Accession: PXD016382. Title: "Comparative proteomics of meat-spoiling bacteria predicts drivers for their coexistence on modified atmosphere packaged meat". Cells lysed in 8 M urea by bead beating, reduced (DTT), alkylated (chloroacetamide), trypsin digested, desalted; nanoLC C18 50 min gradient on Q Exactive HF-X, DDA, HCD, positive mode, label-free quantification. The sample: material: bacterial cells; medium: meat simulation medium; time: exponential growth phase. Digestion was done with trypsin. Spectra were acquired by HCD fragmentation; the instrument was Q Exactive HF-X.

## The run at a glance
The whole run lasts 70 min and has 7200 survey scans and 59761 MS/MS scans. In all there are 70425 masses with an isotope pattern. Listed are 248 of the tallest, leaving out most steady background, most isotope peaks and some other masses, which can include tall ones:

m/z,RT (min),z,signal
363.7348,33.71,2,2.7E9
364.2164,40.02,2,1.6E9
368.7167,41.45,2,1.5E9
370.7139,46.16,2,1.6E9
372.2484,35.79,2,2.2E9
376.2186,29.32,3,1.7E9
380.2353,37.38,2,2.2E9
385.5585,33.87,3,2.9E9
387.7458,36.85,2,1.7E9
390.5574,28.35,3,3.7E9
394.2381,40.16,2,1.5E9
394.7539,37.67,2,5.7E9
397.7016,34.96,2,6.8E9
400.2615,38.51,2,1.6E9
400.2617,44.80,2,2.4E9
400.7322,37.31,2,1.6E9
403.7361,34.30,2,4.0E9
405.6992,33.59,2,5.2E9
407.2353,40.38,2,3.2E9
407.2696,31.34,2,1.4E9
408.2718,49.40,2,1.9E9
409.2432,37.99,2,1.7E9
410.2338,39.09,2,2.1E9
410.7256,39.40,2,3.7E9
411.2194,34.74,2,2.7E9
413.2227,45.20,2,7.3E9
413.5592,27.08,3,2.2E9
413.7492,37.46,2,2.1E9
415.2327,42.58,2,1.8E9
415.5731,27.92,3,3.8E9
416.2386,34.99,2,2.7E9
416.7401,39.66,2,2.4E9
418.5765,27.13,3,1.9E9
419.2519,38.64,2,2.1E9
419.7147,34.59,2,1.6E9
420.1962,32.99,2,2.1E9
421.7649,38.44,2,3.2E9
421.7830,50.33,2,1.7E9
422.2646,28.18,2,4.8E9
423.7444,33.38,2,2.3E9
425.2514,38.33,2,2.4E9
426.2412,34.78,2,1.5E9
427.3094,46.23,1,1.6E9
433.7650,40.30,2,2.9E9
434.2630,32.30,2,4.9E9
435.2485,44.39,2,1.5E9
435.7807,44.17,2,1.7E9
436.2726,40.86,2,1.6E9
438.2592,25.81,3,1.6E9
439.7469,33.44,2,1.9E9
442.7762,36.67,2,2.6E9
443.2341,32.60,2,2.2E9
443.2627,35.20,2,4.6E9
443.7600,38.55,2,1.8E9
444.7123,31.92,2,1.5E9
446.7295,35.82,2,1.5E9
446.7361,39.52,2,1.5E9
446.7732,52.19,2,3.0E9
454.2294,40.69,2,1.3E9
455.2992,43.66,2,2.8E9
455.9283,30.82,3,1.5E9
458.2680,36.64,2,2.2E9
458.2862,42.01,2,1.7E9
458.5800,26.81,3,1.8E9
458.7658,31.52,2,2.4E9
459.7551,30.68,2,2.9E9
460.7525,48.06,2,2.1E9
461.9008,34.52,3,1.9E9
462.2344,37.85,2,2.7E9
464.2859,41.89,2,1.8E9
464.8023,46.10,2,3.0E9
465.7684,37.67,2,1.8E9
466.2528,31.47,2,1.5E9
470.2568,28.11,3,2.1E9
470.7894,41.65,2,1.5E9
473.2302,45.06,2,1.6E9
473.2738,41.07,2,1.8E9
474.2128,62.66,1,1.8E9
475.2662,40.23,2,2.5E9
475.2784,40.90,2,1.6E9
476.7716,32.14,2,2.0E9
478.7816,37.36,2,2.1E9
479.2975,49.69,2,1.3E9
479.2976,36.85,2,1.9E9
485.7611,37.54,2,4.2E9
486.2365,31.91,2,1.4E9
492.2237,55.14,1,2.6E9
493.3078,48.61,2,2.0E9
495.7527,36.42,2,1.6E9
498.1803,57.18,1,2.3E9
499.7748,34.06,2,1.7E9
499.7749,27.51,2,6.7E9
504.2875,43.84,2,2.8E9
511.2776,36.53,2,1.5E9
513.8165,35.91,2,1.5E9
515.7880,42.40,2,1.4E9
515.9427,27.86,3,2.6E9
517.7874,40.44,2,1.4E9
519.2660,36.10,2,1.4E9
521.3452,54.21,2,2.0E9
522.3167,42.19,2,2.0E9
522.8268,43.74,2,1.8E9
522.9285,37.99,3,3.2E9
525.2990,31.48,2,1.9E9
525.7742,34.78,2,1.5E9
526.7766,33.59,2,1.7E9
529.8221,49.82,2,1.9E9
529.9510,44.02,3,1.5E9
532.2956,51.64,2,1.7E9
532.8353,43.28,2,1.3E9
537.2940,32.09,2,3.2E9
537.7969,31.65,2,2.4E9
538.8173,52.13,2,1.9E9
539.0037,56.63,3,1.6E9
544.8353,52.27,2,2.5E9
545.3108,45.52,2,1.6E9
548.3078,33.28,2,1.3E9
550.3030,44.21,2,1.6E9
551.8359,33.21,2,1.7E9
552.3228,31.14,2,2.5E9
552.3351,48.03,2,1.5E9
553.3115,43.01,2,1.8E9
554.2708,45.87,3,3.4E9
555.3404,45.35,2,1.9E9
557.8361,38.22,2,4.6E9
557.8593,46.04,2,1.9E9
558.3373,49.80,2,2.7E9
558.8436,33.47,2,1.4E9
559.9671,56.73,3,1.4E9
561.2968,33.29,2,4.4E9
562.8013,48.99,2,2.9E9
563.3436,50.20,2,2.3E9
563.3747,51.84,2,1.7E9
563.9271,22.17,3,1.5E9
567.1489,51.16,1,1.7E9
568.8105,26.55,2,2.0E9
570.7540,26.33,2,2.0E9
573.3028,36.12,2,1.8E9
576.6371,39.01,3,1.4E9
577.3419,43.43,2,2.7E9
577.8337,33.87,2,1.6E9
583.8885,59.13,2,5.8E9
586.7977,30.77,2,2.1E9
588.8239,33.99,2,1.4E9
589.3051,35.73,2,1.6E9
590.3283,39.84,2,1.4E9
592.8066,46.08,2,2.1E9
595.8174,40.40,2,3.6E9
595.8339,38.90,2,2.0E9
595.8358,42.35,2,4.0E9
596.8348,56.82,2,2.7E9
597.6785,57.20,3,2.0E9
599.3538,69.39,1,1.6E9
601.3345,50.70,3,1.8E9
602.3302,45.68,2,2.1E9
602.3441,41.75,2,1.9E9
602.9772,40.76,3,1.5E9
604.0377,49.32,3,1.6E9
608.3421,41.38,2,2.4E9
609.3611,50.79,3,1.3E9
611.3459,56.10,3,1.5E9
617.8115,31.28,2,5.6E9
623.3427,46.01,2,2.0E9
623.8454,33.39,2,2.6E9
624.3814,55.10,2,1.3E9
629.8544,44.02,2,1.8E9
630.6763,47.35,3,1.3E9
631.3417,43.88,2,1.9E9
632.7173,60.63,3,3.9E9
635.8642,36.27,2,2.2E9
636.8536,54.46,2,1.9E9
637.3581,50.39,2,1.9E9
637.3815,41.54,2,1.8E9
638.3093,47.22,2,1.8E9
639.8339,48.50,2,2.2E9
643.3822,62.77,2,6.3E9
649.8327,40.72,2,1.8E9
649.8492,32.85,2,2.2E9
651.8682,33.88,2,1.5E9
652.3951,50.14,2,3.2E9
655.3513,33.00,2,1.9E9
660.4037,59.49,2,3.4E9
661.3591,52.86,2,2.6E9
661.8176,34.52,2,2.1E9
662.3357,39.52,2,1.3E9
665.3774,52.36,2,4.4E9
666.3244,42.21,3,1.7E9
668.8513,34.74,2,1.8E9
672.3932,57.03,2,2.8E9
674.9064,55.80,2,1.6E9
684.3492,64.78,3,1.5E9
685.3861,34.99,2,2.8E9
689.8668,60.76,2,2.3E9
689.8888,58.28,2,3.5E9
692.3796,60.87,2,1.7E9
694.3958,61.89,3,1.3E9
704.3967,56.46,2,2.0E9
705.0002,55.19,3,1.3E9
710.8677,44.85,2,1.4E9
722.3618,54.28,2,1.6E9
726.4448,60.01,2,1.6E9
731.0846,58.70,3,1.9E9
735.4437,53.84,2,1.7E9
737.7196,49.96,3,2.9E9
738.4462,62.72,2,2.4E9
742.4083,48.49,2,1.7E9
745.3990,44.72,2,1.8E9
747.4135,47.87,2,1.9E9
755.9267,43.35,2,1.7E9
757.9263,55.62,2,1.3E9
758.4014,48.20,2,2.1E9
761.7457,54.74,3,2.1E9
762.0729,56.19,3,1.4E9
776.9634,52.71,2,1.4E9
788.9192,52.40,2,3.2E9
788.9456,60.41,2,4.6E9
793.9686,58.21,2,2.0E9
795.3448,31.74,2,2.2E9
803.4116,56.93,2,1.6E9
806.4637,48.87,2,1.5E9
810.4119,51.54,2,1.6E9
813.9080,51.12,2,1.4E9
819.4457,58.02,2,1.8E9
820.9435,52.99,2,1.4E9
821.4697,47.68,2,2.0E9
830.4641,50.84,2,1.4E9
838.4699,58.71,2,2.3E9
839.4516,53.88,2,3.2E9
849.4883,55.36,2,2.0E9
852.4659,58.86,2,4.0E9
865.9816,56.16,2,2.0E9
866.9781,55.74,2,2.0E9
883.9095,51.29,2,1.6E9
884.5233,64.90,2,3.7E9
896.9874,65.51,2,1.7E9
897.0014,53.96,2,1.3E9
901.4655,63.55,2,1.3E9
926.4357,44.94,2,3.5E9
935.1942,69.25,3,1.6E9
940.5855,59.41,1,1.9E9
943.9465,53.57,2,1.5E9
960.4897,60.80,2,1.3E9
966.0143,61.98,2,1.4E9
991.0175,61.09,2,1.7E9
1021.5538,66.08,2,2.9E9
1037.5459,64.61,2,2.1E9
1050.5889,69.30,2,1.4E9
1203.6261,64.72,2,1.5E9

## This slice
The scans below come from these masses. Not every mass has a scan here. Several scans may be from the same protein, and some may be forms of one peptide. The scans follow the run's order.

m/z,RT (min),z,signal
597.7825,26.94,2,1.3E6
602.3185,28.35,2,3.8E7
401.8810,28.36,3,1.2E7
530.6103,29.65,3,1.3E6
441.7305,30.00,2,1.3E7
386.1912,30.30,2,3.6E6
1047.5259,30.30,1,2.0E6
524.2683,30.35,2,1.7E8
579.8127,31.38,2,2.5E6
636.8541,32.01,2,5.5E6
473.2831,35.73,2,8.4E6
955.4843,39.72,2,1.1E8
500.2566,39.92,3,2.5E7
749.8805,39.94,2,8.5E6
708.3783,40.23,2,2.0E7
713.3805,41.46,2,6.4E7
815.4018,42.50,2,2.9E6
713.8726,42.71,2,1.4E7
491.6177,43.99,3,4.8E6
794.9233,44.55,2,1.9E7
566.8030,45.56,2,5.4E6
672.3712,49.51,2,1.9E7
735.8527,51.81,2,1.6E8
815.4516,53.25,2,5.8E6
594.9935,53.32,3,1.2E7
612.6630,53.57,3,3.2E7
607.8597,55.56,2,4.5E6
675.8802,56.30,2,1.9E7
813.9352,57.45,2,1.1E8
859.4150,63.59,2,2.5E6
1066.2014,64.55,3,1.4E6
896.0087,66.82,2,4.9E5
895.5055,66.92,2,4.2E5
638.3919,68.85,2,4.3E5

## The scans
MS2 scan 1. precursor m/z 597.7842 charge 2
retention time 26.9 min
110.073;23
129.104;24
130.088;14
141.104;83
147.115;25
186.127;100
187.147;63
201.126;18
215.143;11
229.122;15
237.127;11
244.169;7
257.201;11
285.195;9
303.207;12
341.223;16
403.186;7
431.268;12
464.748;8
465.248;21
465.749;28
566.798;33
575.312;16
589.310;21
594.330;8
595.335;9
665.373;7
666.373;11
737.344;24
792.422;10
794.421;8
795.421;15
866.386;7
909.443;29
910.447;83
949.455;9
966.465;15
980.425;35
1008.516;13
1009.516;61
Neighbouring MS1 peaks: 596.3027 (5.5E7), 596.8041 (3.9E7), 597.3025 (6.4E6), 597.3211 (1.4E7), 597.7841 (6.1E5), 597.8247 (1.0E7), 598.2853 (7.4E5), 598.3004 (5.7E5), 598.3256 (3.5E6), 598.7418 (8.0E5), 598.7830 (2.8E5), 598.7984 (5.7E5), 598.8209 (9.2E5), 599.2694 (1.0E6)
Best candidate: TINESQSEMR, low
Source protein: Sensor histidine kinase (CNY62_01610, A0A1D2LZ96), if the peptide is right
Fragment matches:
- 980.425: y8
- 215.143: b2
- 187.147: a2

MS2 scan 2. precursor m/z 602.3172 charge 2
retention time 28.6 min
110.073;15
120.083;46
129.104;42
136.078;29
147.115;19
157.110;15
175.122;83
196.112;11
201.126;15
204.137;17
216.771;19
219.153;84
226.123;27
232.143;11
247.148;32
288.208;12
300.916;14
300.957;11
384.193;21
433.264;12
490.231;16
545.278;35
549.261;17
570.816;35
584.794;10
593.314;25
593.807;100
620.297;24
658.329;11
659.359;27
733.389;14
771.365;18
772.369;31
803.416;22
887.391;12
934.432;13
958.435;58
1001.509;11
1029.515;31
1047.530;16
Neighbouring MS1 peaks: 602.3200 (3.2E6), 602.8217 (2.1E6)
Best candidate: RLYPEGSPER, high
Source protein: PTS mannose transporter subunit IID (levG, A0A1D2KE59)
Fragment matches:
- 175.122: y1
- 545.278: y5
- 771.365: y7
- 934.432: y8
- 1047.530: y9
- 433.264: b3
- 659.359: b5
- 803.416: b7
- 1029.515: b9
- 157.110: y1-H2O
- 384.193: y3-NH3
- 593.314: parent-H2O 2+
- 593.807: parent-NH3 2+
- 136.078: immonium Y

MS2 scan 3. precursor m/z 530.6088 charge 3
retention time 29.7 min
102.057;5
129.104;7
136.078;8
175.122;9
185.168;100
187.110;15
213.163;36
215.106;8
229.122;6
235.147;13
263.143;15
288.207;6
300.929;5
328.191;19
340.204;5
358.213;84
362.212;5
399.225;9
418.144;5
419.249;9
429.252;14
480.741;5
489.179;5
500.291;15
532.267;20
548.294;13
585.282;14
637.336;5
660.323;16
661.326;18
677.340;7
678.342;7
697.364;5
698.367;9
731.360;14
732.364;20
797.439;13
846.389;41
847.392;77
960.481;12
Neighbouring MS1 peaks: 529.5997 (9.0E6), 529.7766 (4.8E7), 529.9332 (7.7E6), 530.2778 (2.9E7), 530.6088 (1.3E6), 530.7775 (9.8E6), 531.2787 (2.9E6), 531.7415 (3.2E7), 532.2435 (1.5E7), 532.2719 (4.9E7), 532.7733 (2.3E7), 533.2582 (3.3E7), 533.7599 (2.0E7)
Best candidate: no confident match

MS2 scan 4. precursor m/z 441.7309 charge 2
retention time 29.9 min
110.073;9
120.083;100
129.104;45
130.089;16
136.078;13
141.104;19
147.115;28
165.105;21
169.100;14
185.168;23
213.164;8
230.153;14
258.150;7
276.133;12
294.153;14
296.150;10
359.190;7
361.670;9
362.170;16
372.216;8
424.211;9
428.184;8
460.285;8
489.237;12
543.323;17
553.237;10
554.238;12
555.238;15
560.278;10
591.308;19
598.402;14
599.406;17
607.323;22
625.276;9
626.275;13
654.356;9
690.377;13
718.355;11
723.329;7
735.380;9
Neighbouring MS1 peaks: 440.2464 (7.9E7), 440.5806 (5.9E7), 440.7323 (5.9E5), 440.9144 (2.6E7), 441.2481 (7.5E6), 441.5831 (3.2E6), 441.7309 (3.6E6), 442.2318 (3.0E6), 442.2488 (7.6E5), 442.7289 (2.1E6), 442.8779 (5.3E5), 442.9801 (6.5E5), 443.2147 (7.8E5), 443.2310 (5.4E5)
Best candidate: FQM[Oxidation]ALEK, high
Source protein: Putative tetratricopeptide repeat family protein (YrrB) (BTBSAS_110055, A0A2X0QDH7)
Fragment matches:
- 147.115: y1
- 460.285: y4
- 607.323: y5
- 735.380: y6
- 276.133: b2
- 129.104: y1-H2O
- 130.089: y1-NH3
- 258.150: y2-H2O
- 372.216: y3-NH3
- 543.323: y5-CH4SO
- 718.355: y6-NH3
- 359.190: y6-H2O 2+
- 120.083: immonium F

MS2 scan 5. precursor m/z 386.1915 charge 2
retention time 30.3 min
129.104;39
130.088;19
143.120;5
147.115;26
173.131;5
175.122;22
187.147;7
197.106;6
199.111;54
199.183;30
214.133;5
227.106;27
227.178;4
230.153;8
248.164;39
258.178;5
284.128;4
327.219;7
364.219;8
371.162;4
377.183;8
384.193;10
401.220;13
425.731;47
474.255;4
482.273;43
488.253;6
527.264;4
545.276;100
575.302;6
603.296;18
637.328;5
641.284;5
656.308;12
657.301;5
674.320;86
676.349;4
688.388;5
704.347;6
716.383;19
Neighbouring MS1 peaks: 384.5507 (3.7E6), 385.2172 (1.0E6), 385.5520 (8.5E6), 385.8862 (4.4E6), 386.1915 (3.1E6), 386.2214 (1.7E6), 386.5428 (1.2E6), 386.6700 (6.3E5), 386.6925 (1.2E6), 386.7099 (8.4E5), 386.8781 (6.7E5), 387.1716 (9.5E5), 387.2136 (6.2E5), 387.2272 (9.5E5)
Against scan 2, the neutral mass is about 432.25 Da lighter. Shared peaks include that scan's y1 and y5. Shifted by that mass: that scan's b5 to 227.106 (b2 here), b7 to 371.162 (b4 here).
Best candidate: PEGSPER, high
Source protein: PTS mannose transporter subunit IID (levG, A0A1D2KE59)
Fragment matches:
- 175.122: y1
- 401.220: y3
- 488.253: y4
- 545.276: y5
- 674.320: y6
- 227.106: b2
- 284.128: b3
- 371.162: b4
- 384.193: y3-NH3
- 527.264: y5-H2O
- 656.308: y6-H2O
- 199.111: a2
- 377.183: parent-H2O 2+

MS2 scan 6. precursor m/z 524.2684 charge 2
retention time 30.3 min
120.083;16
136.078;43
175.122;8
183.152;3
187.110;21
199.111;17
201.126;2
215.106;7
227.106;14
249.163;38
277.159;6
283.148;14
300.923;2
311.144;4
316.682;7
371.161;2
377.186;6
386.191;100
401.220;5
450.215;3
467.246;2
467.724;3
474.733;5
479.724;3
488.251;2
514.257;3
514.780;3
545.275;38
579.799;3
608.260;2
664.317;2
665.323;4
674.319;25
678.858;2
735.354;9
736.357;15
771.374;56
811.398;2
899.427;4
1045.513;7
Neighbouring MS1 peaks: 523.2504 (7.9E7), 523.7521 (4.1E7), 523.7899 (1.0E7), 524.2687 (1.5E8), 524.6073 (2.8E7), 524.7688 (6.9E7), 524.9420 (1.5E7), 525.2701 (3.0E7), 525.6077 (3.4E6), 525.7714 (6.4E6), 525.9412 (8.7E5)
Compared with scan 2, the neutral mass is about 156.10 Da lighter. The peaks in common include scan 2's y1, y5 and y7. Moved by the same mass: scan 2's b3 to 277.159 (b2 here).
Best candidate: LYPEGSPER, high
Source protein: PTS mannose transporter subunit IID (levG, A0A1D2KE59)
Fragment matches:
- 175.122: y1
- 401.220: y3
- 488.251: y4
- 545.275: y5
- 674.319: y6
- 771.374: y7
- 386.191: y7 2+
- 467.724: y8 2+
- 277.159: b2
- 377.186: y7-H2O 2+
- 249.163: a2
- 199.111: int. PE-CO
- 227.106: int. PE
- 371.161: int. PEGS
- 136.078: immonium Y

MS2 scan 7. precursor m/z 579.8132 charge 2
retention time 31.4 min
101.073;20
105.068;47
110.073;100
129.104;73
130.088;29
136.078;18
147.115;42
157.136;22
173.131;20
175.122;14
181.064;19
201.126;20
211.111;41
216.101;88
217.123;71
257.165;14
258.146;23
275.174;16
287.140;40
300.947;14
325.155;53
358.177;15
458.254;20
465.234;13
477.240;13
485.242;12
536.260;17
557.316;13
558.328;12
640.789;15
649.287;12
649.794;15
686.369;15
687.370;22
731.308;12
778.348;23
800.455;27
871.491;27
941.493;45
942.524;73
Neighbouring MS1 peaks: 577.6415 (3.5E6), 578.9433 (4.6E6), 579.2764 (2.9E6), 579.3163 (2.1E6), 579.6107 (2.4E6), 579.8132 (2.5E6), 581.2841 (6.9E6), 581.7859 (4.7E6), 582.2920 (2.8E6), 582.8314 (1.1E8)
Best candidate: [Acetyl]-QKGEVEEAVK, low
Source protein: Putative tetratricopeptide repeat family protein (YrrB) (BTBSAS_110055, A0A2X0QDH7), if the peptide is right
Fragment matches:
- 147.115: y1
- 485.242: b4
- 130.088: y1-NH3

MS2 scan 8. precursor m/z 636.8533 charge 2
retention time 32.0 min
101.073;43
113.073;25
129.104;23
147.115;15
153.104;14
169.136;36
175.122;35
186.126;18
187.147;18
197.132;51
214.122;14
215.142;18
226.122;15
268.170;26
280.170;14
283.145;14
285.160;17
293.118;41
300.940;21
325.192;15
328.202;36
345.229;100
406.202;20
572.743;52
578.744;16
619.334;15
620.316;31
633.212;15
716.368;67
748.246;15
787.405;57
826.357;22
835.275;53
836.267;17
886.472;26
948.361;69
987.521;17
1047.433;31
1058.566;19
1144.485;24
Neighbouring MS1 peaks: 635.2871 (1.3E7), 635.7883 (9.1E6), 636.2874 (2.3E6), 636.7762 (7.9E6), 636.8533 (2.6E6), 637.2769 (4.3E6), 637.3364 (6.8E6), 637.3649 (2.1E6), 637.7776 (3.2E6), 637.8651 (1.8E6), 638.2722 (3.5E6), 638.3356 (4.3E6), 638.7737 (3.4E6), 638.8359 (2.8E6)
Best candidate: LTATVAPANATDK, high
Source protein: BIG2 domain-containing protein (CNY62_02435, A0A1D2KDJ9)
Fragment matches:
- 147.115: y1
- 716.368: y7
- 787.405: y8
- 886.472: y9
- 987.521: y10
- 1058.566: y11
- 215.142: b2
- 129.104: y1-H2O
- 197.132: b2-H2O
- 268.170: b3-H2O
- 187.147: a2
- 283.145: int. PAN

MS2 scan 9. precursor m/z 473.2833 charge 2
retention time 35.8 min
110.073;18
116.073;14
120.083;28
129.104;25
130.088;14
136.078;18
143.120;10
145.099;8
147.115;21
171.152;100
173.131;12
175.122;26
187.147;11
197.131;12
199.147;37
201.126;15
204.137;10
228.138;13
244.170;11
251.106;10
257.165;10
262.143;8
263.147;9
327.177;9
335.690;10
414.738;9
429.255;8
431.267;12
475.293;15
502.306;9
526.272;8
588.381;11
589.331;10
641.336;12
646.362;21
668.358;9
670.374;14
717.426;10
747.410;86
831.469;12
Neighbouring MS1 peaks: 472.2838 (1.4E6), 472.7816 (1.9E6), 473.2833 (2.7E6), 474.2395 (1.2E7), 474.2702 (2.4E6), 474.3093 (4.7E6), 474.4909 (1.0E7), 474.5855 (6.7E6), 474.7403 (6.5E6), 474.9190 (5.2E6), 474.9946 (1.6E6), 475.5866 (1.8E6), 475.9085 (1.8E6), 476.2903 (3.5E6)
Best candidate: INEIGGTLK selected as M+1, high
Source protein: Sensor histidine kinase (CNY62_01610, A0A1D2LZ96)
Fragment matches:
- 147.115: y1
- 475.293: y5
- 588.381: y6
- 717.426: y7
- 831.469: y8
- 228.138: b2
- 129.104: y1-H2O
- 130.088: y1-NH3
- 201.126: y4-NH3 2+

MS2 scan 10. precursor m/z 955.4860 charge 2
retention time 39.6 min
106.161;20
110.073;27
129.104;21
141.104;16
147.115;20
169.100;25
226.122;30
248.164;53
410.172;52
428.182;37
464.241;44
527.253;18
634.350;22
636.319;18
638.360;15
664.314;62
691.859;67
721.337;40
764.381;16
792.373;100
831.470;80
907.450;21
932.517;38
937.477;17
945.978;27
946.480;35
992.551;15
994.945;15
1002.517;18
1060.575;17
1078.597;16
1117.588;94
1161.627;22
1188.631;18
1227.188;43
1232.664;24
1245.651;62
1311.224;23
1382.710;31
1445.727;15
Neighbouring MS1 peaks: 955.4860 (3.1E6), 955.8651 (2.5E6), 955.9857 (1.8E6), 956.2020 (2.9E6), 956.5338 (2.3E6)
Best candidate: no reliable match

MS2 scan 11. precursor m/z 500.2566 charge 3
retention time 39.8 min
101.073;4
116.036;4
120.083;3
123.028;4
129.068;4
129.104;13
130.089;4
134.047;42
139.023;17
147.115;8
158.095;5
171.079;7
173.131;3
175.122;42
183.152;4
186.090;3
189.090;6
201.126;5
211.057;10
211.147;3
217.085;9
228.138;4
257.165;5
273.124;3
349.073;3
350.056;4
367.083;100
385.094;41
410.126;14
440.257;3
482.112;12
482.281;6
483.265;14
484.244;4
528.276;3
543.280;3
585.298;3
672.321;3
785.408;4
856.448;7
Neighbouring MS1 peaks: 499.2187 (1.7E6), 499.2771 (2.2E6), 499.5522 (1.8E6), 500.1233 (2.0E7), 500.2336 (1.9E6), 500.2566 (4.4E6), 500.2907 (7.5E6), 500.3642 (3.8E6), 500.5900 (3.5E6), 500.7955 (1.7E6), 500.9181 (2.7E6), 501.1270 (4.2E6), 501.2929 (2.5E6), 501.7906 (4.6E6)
Best candidate: TDLNAQALEHMQK, fairly high
Source protein: Putative tetratricopeptide repeat family protein (YrrB) (BTBSAS_110055, A0A2X0QDH7)
Fragment matches:
- 147.115: y1
- 543.280: y4
- 672.321: y5
- 785.408: y6
- 856.448: y7
- 528.276: y9 2+
- 585.298: y10 2+
- 217.085: b2
- 129.104: y1-H2O
- 130.089: y1-NH3
- 257.165: y2-H2O
- 484.244: y8-NH3 2+
- 189.090: a2
- 101.073: immonium Q

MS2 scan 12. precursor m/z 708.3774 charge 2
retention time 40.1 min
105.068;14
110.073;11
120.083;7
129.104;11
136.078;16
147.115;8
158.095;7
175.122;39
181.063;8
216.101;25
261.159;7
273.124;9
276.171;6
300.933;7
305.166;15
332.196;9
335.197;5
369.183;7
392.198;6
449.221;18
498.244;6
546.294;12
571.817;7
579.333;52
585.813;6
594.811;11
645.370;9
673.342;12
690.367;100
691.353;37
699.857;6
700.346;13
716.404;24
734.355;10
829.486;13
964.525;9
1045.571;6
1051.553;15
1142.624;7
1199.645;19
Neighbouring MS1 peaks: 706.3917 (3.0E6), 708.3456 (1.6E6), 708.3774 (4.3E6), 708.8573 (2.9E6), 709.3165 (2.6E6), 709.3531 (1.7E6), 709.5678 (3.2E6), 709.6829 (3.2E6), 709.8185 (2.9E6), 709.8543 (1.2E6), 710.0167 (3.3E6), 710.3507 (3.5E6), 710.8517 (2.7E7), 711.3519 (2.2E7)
Best candidate: SQGPSEIAVDVANK selected as M+1, high
Source protein: Alpha-mannosidase (CNY62_00310, A0A1D2KUH3)
Fragment matches:
- 147.115: y1
- 261.159: y2
- 332.196: y3
- 546.294: y5
- 645.370: y6
- 716.404: y7
- 829.486: y8
- 1045.571: y10
- 1142.624: y11
- 571.817: y11 2+
- 1199.645: y12
- 216.101: b2
- 273.124: b3
- 129.104: y1-H2O

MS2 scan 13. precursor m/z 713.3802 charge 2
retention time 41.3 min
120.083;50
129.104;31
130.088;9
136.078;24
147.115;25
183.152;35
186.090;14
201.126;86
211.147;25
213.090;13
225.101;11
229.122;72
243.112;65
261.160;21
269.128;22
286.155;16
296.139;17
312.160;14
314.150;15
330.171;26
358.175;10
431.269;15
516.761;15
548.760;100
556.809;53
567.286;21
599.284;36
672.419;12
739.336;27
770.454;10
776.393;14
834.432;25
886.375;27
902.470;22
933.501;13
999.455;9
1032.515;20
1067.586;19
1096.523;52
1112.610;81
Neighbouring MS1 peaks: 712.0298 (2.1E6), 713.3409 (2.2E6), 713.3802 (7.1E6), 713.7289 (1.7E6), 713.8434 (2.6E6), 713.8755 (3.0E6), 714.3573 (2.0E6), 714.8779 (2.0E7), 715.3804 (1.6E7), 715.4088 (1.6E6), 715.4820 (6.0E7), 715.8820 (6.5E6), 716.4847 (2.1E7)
Best candidate: ANGAPIDDGAINGIK, fairly high
Source protein: PTS mannose transporter subunit IID (levG, A0A1D2KE59)
Fragment matches:
- 147.115: y1
- 431.269: y4
- 672.419: y7
- 902.470: y9
- 1112.610: y11
- 556.809: y11 2+
- 186.090: b2
- 243.112: b3
- 314.150: b4
- 129.104: y1-H2O
- 130.088: y1-NH3
- 225.101: b3-H2O
- 296.139: b4-H2O
- 286.155: a4

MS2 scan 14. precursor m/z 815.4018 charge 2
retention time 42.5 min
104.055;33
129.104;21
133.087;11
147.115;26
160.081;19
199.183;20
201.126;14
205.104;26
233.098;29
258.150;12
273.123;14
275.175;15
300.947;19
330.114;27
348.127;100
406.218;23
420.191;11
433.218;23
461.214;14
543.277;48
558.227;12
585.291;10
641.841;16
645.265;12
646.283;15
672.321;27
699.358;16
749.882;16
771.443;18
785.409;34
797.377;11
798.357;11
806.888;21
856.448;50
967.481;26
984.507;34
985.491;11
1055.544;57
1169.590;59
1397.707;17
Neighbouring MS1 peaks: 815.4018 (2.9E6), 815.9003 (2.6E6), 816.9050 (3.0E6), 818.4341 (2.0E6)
Compared with scan 11, the neutral mass is about 131.04 Da heavier. The peaks in common include scan 11's y1, y4, y5, y6 and y7. Moved by the same mass: scan 11's b2 to 348.127 (b3 here).
Best candidate: MTDLNAQALEHMQK, high
Source protein: Putative tetratricopeptide repeat family protein (YrrB) (BTBSAS_110055, A0A2X0QDH7)
Fragment matches:
- 147.115: y1
- 275.175: y2
- 406.218: y3
- 543.277: y4
- 672.321: y5
- 785.409: y6
- 856.448: y7
- 984.507: y8
- 1055.544: y9
- 1169.590: y10
- 641.841: y11 2+
- 1397.707: y12
- 699.358: y12 2+
- 749.882: y13 2+
- 233.098: b2
- 348.127: b3
- 461.214: b4
- 129.104: y1-H2O
- 258.150: y2-NH3
- 967.481: y8-NH3
- 330.114: b3-H2O
- 558.227: b5-NH3
- 205.104: a2
- 433.218: a4
- 806.888: parent-NH3 2+
- 104.055: immonium M

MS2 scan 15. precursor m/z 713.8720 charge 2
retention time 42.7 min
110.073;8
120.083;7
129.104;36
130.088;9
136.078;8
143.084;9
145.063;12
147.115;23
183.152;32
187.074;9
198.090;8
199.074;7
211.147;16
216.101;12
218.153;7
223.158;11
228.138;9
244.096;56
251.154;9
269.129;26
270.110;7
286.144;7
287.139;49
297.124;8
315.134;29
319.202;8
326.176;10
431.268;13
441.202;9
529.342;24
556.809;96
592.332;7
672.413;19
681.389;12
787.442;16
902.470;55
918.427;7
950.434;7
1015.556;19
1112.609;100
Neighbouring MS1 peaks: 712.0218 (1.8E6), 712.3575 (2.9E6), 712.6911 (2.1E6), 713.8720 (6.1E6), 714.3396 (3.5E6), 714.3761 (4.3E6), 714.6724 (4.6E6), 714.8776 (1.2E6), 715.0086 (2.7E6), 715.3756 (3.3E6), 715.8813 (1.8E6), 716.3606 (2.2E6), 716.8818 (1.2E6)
Against scan 13, the neutral mass is about 0.98 Da heavier. The peaks in common include that scan's y1, y4, y7, y9, y11 and y11 2+. Shifted by that mass: that scan's b2 to 187.074, b3 to 244.096, b4 to 315.134.
Best candidate: AN[Deamidated]GAPIDDGAINGIK, high
Source protein: PTS mannose transporter subunit IID (levG, A0A1D2KE59)
Fragment matches:
- 147.115: y1
- 431.268: y4
- 672.413: y7
- 787.442: y8
- 902.470: y9
- 1015.556: y10
- 1112.609: y11
- 556.809: y11 2+
- 592.332: y12 2+
- 187.074: b2
- 244.096: b3
- 315.134: b4
- 129.104: y1-H2O
- 130.088: y1-NH3
- 297.124: b4-H2O
- 216.101: a3
- 287.139: a4
- 183.152: int. PI-CO
- 211.147: int. PI
- 228.138: int. IN
- 326.176: int. PID
- 441.202: int. PIDD

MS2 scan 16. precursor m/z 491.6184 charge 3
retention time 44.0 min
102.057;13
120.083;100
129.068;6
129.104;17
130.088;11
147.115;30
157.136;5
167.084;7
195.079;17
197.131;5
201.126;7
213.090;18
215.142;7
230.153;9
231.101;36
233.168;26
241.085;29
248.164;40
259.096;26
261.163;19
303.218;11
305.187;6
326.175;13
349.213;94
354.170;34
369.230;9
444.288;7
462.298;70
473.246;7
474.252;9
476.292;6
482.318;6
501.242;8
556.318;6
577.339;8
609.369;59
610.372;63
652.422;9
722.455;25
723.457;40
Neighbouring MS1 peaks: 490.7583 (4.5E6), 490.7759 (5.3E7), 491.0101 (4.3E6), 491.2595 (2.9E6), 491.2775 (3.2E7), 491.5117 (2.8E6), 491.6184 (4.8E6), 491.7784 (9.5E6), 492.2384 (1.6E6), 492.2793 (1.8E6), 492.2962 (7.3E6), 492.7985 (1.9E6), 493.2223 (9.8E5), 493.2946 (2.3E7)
Best candidate: no reliable match

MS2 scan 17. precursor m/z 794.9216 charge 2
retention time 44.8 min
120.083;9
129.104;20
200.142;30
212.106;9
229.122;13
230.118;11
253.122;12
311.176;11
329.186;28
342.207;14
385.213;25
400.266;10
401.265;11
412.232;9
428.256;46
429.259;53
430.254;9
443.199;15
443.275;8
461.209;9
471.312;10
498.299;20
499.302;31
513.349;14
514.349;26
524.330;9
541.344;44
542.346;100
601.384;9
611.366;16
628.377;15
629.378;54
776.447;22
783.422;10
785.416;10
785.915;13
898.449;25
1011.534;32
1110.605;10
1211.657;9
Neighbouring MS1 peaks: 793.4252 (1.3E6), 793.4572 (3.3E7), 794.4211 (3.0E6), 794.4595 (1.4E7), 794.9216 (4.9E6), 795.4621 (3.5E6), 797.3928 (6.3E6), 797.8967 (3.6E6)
Best candidate: QTFTVIDETGIHAR selected as M+1, fairly high
Source protein: Phosphocarrier protein HPr (ptsH, A0A1D2KKG1)
Fragment matches:
- 783.422: y7
- 898.449: y8
- 1011.534: y9
- 1110.605: y10
- 1211.657: y11
- 230.118: b2
- 212.106: b2-H2O
- 461.209: b4-NH3
- 785.416: parent-H2O 2+
- 785.915: parent-NH3 2+
- 120.083: immonium F

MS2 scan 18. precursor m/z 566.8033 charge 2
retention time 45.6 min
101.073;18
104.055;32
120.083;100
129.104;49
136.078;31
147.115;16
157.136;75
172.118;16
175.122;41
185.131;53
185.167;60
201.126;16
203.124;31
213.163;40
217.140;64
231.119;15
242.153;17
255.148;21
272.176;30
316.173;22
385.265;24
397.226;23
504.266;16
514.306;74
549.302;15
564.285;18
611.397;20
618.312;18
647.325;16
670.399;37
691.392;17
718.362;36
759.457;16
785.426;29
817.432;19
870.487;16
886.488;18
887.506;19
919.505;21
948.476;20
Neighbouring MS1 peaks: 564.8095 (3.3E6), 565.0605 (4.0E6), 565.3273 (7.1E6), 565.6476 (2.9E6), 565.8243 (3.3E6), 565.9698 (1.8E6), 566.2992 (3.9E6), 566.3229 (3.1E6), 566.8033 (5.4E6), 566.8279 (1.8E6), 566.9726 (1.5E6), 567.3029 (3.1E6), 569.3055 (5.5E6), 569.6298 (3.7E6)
Best candidate: AIMVASYHQL, high
Source protein: Ornithine carbamoyltransferase (argF, A0A1D2LJ83)
Fragment matches:
- 397.226: y3
- 647.325: y5
- 718.362: y6
- 817.432: y7
- 948.476: y8
- 185.131: b2
- 316.173: b3
- 242.153: y2-H2O
- 157.136: a2
- 101.073: immonium Q
- 104.055: immonium M
- 136.078: immonium Y

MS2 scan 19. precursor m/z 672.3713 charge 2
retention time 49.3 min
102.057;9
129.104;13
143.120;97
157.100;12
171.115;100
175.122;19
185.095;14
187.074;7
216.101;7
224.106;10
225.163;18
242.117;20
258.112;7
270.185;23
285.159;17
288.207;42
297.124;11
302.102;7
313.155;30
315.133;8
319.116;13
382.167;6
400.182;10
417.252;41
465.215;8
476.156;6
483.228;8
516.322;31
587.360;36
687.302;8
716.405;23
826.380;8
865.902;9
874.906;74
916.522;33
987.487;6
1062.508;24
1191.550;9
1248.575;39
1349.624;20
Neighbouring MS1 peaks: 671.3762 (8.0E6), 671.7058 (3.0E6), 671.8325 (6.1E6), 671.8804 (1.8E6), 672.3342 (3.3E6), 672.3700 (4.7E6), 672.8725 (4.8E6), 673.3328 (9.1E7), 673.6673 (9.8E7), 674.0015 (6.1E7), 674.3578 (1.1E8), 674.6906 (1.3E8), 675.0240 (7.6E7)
Best candidate: EQGIPELTSTLR, fairly high
Source protein: Hydrolase (BTBSAS_300013, A0A1D2KFI1)
Fragment matches:
- 175.122: y1
- 288.207: y2
- 916.522: y8
- 258.112: b2
- 315.133: b3
- 297.124: b3-H2O
- 102.057: a1

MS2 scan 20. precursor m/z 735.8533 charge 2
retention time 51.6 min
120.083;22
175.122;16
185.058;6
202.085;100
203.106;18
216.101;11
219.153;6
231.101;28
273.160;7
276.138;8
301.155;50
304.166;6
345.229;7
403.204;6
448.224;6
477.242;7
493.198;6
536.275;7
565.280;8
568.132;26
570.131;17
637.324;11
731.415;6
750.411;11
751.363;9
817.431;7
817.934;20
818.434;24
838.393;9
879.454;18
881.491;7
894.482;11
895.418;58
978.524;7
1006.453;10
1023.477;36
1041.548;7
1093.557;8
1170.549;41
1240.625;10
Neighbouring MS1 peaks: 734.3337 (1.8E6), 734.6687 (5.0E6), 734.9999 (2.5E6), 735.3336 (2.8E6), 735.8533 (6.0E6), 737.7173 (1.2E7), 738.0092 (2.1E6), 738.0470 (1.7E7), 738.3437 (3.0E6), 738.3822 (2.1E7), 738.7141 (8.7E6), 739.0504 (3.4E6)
Best candidate: SNVFQGSWNFER, high
Source protein: PTS mannose transporter subunit IID (levG, A0A1D2KE59)
Fragment matches:
- 175.122: y1
- 304.166: y2
- 565.280: y4
- 751.363: y5
- 838.393: y6
- 895.418: y7
- 1023.477: y8
- 1170.549: y9
- 202.085: b2
- 301.155: b3
- 448.224: b4
- 1006.453: y8-NH3
- 185.058: b2-NH3
- 273.160: a3
- 276.138: int. FQ
- 120.083: immonium F
Likely interfering peptide: TEFDVELTSAGSSK/2 at m/z 735.86, with b2 231.101, b4 493.198, y6 536.275, y7 637.324, y8 750.411, y9 879.454, y10 978.524, y11 1093.557, y12 1240.625

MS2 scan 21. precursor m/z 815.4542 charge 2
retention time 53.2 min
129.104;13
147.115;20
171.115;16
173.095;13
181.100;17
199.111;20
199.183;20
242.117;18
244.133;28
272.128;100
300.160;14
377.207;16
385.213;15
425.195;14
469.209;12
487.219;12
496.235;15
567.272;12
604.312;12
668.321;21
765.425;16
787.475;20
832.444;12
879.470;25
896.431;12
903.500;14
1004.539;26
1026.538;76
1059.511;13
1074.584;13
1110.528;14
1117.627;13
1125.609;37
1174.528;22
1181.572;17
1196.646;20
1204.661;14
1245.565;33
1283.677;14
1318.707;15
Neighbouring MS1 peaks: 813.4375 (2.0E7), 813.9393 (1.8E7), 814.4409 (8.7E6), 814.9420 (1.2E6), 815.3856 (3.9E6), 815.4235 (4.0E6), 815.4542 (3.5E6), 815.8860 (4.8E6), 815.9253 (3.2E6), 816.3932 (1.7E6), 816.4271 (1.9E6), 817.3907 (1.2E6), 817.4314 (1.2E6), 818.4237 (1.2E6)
Best candidate: PTLNSLTADNLLTEK, high
Source protein: Ornithine carbamoyltransferase (argF, A0A1D2LJ83)
Fragment matches:
- 147.115: y1
- 377.207: y3
- 832.444: y7
- 903.500: y8
- 1004.539: y9
- 1117.627: y10
- 1204.661: y11
- 1318.707: y12
- 199.111: b2
- 129.104: y1-H2O
- 181.100: b2-H2O
- 171.115: a2
Likely interfering peptide: DGVIADYDITAAMM[Oxidation]K/2 at m/z 815.38, with b3 272.128, b4 385.213, y3 425.195, y4 496.235, y5 567.272, y6 668.321, y8 896.431, y10 1174.528, y11 1245.565

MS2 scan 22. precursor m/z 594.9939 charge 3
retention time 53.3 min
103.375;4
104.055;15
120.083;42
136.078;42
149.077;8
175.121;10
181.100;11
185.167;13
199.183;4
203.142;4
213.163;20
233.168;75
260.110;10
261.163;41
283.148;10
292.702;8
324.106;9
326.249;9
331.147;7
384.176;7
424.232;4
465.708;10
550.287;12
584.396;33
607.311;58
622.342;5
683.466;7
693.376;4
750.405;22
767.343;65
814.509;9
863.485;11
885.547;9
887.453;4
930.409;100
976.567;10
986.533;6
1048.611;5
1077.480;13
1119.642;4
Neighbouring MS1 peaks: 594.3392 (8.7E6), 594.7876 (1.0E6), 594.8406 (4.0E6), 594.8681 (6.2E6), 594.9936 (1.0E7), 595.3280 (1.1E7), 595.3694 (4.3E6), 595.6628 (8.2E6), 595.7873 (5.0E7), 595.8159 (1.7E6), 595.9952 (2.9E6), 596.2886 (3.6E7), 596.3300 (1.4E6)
Best candidate: MQALGYAYAMVPAIKR, high
Source protein: PTS mannose transporter subunit IID (levG, A0A1D2KE59)
Fragment matches:
- 175.121: y1
- 584.396: y5
- 292.702: y5 2+
- 683.466: y6
- 814.509: y7
- 885.547: y8
- 1048.611: y9
- 1119.642: y10
- 260.110: b2
- 331.147: b3
- 104.055: immonium M
- 136.078: immonium Y
Likely interfering peptide: IVILGAGYGGLR/2 at m/z 594.87, with b2 213.163, b3 326.249, y6 622.342, y7 693.376, y8 750.405, y9 863.485, y10 976.567

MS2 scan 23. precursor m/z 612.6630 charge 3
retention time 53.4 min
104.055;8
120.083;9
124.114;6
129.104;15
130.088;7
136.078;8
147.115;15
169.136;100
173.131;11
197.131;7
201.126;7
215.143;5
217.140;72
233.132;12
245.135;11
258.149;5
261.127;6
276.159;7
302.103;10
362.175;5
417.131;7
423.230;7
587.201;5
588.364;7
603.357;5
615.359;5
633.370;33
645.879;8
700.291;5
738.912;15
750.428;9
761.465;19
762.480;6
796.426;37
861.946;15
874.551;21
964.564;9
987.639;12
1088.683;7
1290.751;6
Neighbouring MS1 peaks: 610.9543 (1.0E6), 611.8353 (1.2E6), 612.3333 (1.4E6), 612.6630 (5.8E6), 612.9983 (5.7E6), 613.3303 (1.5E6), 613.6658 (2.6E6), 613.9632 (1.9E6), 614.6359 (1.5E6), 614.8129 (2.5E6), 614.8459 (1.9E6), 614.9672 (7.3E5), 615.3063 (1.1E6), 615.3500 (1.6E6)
Best candidate: LMN[Deamidated]GEDSTIIKPLFEK, high
Source protein: Putative tetratricopeptide repeat family protein (YrrB) (BTBSAS_110055, A0A2X0QDH7)
Fragment matches:
- 147.115: y1
- 276.159: y2
- 423.230: y3
- 633.370: y5
- 761.465: y6
- 874.551: y7
- 987.639: y8
- 1088.683: y9
- 588.364: y10 2+
- 1290.751: y11
- 645.879: y11 2+
- 738.912: y13 2+
- 796.426: y14 2+
- 861.946: y15 2+
- 245.135: b2
- 129.104: y1-H2O
- 130.088: y1-NH3
- 258.149: y2-H2O
- 615.359: y5-H2O
- 217.140: a2
- 197.131: int. TI-H2O
- 215.143: int. TI
- 302.103: int. N[Deamidated]GE
- 417.131: int. N[Deamidated]GED
- 104.055: immonium M
- 120.083: immonium F

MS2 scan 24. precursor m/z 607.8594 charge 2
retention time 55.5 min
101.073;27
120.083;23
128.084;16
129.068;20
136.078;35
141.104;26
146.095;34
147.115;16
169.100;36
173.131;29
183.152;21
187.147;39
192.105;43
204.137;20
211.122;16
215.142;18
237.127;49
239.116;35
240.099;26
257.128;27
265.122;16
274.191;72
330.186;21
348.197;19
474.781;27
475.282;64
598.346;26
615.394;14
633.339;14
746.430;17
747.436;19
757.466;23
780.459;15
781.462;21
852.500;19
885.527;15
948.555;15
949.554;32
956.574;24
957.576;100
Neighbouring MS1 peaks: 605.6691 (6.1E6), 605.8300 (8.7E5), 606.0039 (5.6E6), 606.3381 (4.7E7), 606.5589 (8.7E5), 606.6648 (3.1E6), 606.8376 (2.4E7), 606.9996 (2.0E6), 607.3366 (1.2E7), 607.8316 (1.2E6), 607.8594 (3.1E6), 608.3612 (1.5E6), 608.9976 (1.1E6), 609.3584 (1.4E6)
Best candidate: SLQQGIEGLLR selected as M+1, low
Source protein: Sensor histidine kinase (CNY62_01610, A0A1D2LZ96), if the peptide is right
Fragment matches:
- 757.466: y7
- 885.527: y8
- 173.131: a2
- 598.346: parent-H2O 2+

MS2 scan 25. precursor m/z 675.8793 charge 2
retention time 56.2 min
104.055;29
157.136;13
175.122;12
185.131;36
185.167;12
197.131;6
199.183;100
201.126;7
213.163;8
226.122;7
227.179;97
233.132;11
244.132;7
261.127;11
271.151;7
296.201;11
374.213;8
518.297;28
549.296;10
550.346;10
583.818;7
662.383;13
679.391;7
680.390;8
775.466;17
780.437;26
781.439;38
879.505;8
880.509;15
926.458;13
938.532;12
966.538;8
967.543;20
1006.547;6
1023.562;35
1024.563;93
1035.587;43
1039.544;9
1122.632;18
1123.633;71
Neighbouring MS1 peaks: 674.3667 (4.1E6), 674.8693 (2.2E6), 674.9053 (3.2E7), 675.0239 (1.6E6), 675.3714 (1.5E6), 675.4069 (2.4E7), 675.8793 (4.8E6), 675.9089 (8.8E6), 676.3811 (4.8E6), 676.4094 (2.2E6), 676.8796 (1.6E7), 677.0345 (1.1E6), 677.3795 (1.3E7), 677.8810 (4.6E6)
Best candidate: LAMPYLLTATEK, high
Source protein: Putative tetratricopeptide repeat family protein (YrrB) (BTBSAS_110055, A0A2X0QDH7)
Fragment matches:
- 549.296: y5
- 662.383: y6
- 775.466: y7
- 938.532: y8
- 1035.587: y9
- 518.297: y9 2+
- 583.818: y10 2+
- 185.131: b2
- 157.136: a2
- 374.213: int. PYL
- 104.055: immonium M
Likely interfering peptide: LLVGSVTEYVIR/2 at m/z 674.91, with y1 175.122, b2 227.179, y4 550.346, y5 679.391, y6 780.437, y7 879.505, y8 966.538, y9 1023.562, y10 1122.632

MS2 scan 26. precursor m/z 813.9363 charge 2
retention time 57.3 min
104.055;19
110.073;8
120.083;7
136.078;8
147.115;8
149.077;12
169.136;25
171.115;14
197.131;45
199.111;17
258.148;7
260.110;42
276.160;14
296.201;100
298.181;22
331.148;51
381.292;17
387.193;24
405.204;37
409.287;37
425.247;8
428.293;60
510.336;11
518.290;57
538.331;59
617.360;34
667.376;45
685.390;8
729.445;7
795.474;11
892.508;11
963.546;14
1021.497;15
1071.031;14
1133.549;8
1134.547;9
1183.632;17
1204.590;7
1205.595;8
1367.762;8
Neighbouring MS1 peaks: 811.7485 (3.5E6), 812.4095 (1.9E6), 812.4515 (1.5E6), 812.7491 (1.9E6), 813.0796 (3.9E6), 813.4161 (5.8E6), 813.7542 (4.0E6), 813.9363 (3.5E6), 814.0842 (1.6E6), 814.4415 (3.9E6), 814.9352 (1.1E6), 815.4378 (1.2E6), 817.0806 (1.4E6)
Against scan 22, this peptide measures about 156.10 Da lighter. Shared peaks include that scan's b2 and b3. Shifted by that mass: scan 22's y5 to 428.293 (y4 here), y8 to 729.445 (y7 here), y9 to 892.508 (y8 here), y10 to 963.546 (y9 here).
Best candidate: MQALGYAYAMVPAIK, high
Source protein: PTS mannose transporter subunit IID (levG, A0A1D2KE59)
Fragment matches:
- 147.115: y1
- 428.293: y4
- 729.445: y7
- 892.508: y8
- 963.546: y9
- 1183.632: y11
- 1367.762: y13
- 260.110: b2
- 331.148: b3
- 510.336: y5-NH3
- 104.055: immonium M
- 136.078: immonium Y

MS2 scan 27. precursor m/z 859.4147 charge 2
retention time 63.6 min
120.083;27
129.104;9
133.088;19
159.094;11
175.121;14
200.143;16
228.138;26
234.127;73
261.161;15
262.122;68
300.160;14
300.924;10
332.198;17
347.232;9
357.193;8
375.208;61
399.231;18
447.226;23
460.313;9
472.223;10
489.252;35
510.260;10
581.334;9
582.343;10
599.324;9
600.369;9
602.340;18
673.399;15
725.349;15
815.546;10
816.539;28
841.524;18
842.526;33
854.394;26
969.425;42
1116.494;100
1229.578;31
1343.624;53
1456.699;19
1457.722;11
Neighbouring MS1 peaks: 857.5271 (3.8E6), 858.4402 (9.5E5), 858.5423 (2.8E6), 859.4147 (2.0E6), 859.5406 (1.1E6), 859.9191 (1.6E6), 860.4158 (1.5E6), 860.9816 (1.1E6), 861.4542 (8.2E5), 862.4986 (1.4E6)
Best candidate: NFLNIFDENTGFMR, high
Source protein: Alpha-mannosidase (CNY62_00310, A0A1D2KUH3)
Fragment matches:
- 175.121: y1
- 510.260: y4
- 725.349: y6
- 854.394: y7
- 969.425: y8
- 1116.494: y9
- 1229.578: y10
- 1343.624: y11
- 1456.699: y12
- 262.122: b2
- 375.208: b3
- 489.252: b4
- 602.340: b5
- 357.193: b3-H2O
- 472.223: b4-NH3
- 234.127: a2
- 200.143: int. LN-CO
- 228.138: int. LN
- 120.083: immonium F

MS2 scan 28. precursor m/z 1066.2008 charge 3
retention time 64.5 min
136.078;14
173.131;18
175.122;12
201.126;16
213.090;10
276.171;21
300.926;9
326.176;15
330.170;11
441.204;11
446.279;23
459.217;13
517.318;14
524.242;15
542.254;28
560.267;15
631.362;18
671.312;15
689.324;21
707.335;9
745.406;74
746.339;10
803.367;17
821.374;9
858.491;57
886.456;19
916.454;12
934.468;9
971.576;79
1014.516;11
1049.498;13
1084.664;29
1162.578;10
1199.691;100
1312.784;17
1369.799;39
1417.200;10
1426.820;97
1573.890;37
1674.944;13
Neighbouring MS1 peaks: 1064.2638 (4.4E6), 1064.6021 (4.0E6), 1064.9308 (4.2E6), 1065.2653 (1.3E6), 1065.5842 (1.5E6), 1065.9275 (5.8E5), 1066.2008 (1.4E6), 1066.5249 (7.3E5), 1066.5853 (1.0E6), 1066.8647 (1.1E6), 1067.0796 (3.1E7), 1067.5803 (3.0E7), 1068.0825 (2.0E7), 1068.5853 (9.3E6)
Best candidate: TVYPLYSLIAHEEYEEMLQGYLQSYR selected as M+1, low
Source protein: Alpha-mannosidase (CNY62_00310, A0A1D2KUH3), if the peptide is right
Fragment matches:
- 175.122: y1
- 886.456: y7
- 1014.516: y8
- 201.126: b2
- 173.131: a2
- 136.078: immonium Y

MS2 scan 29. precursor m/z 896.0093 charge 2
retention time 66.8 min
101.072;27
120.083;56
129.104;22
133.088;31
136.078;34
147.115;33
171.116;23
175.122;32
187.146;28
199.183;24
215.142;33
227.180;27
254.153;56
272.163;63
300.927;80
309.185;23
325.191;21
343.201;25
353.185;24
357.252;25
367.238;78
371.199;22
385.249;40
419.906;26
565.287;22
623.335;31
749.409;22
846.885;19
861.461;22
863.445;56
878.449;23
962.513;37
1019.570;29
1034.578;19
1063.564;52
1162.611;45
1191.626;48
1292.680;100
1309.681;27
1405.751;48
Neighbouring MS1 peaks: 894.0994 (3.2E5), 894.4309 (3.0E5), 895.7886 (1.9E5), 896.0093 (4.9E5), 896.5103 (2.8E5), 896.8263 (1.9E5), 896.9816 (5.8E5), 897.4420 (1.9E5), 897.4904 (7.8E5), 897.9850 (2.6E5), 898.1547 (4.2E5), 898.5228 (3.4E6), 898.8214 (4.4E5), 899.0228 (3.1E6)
Best candidate: GITILTQTVNALFNER selected as M+1, high
Source protein: GntR family transcriptional regulator (CNY62_12445, A0A291C0X6)
Fragment matches:
- 175.122: y1
- 749.409: y6
- 863.445: y7
- 962.513: y8
- 1063.564: y9
- 1191.626: y10
- 1292.680: y11
- 1405.751: y12
- 171.116: b2
- 272.163: b3
- 385.249: b4
- 254.153: b3-H2O
- 367.238: b4-H2O
- 357.252: a4
- 187.146: int. IT-CO
- 199.183: int. IL-CO
- 215.142: int. IT
- 227.180: int. IL
- 325.191: int. LTQ-H2O
- 343.201: int. LTQ
- 101.072: immonium Q
- 120.083: immonium F

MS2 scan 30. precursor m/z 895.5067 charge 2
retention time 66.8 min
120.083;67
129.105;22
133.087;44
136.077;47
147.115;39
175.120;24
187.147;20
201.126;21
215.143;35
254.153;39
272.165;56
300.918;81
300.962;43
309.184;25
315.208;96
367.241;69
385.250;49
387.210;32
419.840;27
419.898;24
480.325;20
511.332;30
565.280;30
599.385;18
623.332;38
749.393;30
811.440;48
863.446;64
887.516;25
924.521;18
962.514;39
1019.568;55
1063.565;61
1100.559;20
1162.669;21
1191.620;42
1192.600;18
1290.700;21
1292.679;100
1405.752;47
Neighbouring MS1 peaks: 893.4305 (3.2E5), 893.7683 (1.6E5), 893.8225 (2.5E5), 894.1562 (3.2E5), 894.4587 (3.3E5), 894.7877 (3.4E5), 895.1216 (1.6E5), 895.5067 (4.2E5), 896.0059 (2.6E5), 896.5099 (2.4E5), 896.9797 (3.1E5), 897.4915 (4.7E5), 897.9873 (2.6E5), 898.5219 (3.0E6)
Best candidate: GITILTQTVNALFNER, high
Source protein: GntR family transcriptional regulator (CNY62_12445, A0A291C0X6)
Fragment matches:
- 175.120: y1
- 565.280: y4
- 749.393: y6
- 863.446: y7
- 962.514: y8
- 1063.565: y9
- 1191.620: y10
- 1292.679: y11
- 1405.752: y12
- 272.165: b3
- 385.250: b4
- 599.385: b6
- 254.153: b3-H2O
- 367.241: b4-H2O
- 480.325: b5-H2O
- 187.147: int. IT-CO
- 201.126: int. TV
- 215.143: int. IT
- 120.083: immonium F

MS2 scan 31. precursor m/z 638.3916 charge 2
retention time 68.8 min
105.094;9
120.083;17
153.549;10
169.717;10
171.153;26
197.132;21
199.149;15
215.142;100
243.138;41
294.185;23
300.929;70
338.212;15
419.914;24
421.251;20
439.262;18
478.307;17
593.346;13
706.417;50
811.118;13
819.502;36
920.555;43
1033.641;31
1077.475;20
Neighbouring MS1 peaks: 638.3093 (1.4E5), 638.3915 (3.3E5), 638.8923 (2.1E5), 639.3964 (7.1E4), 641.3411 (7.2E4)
Best candidate: EILTILDLAFK, high
Source protein: Ornithine carbamoyltransferase (argF, A0A1D2LJ83)
Fragment matches:
- 294.185: y2
- 478.307: y4
- 706.417: y6
- 819.502: y7
- 920.555: y8
- 1033.641: y9
- 243.138: b2
- 338.212: b3-H2O
- 439.262: b4-H2O
- 215.142: a2
- 120.083: immonium F

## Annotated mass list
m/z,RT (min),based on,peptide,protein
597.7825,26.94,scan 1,TINESQSEMR (uncertain),"Sensor histidine kinase (A0A1D2LZ96), if the peptide is right"
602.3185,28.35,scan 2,RLYPEGSPER,levG
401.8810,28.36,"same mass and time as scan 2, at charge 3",RLYPEGSPER,levG
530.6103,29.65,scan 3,not assigned,-
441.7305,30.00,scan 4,FQM[Oxidation]ALEK,Putative tetratricopeptide repeat family protein (YrrB) (A0A2X0QDH7)
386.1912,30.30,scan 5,PEGSPER,levG
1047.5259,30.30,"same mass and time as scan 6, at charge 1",LYPEGSPER,levG
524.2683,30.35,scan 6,LYPEGSPER,levG
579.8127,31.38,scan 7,[Acetyl]-QKGEVEEAVK (only a guess),"Putative tetratricopeptide repeat family protein (YrrB) (A0A2X0QDH7), if the peptide is right"
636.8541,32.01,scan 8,LTATVAPANATDK,BIG2 domain-containing protein (A0A1D2KDJ9)
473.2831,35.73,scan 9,INEIGGTLK selected as M+1,Sensor histidine kinase (A0A1D2LZ96)
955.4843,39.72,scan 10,not assigned,-
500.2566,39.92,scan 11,TDLNAQALEHMQK,Putative tetratricopeptide repeat family protein (YrrB) (A0A2X0QDH7)
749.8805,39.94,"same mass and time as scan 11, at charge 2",TDLNAQALEHMQK,Putative tetratricopeptide repeat family protein (YrrB) (A0A2X0QDH7)
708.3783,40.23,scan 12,SQGPSEIAVDVANK selected as M+1,Alpha-mannosidase (A0A1D2KUH3)
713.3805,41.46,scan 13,ANGAPIDDGAINGIK,levG
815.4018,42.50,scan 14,MTDLNAQALEHMQK,Putative tetratricopeptide repeat family protein (YrrB) (A0A2X0QDH7)
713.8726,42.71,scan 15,AN[Deamidated]GAPIDDGAINGIK,levG
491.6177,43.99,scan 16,not assigned,-
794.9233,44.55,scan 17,QTFTVIDETGIHAR selected as M+1,ptsH
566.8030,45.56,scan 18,AIMVASYHQL,argF
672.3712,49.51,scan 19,EQGIPELTSTLR,Hydrolase (A0A1D2KFI1)
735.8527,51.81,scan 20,SNVFQGSWNFER,levG
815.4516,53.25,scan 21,PTLNSLTADNLLTEK,argF
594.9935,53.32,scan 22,MQALGYAYAMVPAIKR,levG
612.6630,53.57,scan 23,LMN[Deamidated]GEDSTIIKPLFEK,Putative tetratricopeptide repeat family protein (YrrB) (A0A2X0QDH7)
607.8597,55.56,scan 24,SLQQGIEGLLR selected as M+1 (uncertain),"Sensor histidine kinase (A0A1D2LZ96), if the peptide is right"
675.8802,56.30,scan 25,LAMPYLLTATEK,Putative tetratricopeptide repeat family protein (YrrB) (A0A2X0QDH7)
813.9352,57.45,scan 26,MQALGYAYAMVPAIK,levG
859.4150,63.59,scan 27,NFLNIFDENTGFMR,Alpha-mannosidase (A0A1D2KUH3)
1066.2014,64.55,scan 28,TVYPLYSLIAHEEYEEMLQGYLQSYR selected as M+1 (only a guess),"Alpha-mannosidase (A0A1D2KUH3), if the peptide is right"
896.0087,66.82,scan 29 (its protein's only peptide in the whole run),GITILTQTVNALFNER selected as M+1,GntR family transcriptional regulator (A0A291C0X6) (rests on one peptide)
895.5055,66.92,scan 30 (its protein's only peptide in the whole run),GITILTQTVNALFNER,GntR family transcriptional regulator (A0A291C0X6) (rests on one peptide)
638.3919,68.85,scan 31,EILTILDLAFK,argF

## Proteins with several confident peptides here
- Scans 2, 5, 6, 13, 15, 20, 22 and 26: 7 peptides of PTS mannose transporter subunit IID (levG, A0A1D2KE59). These scans cover residues 24-60 and 93-107 of its 281 residues.
- Scans 4, 11, 14, 23 and 25: 5 peptides of Putative tetratricopeptide repeat family protein (YrrB) (BTBSAS_110055, A0A2X0QDH7). These scans cover residues 1-14, 92-98, 121-132 and 182-197 of its 220 residues. Scan 7 may belong here too.
- Scans 12 and 27: 2 peptides of Alpha-mannosidase (CNY62_00310, A0A1D2KUH3). These scans cover residues 150-163 and 476-489 of its 734 residues. Scan 28 may belong here too.
- Scans 18, 21 and 31: 3 peptides of Ornithine carbamoyltransferase (argF, A0A1D2LJ83). These scans cover residues 2-27 and 318-327 of its 327 residues.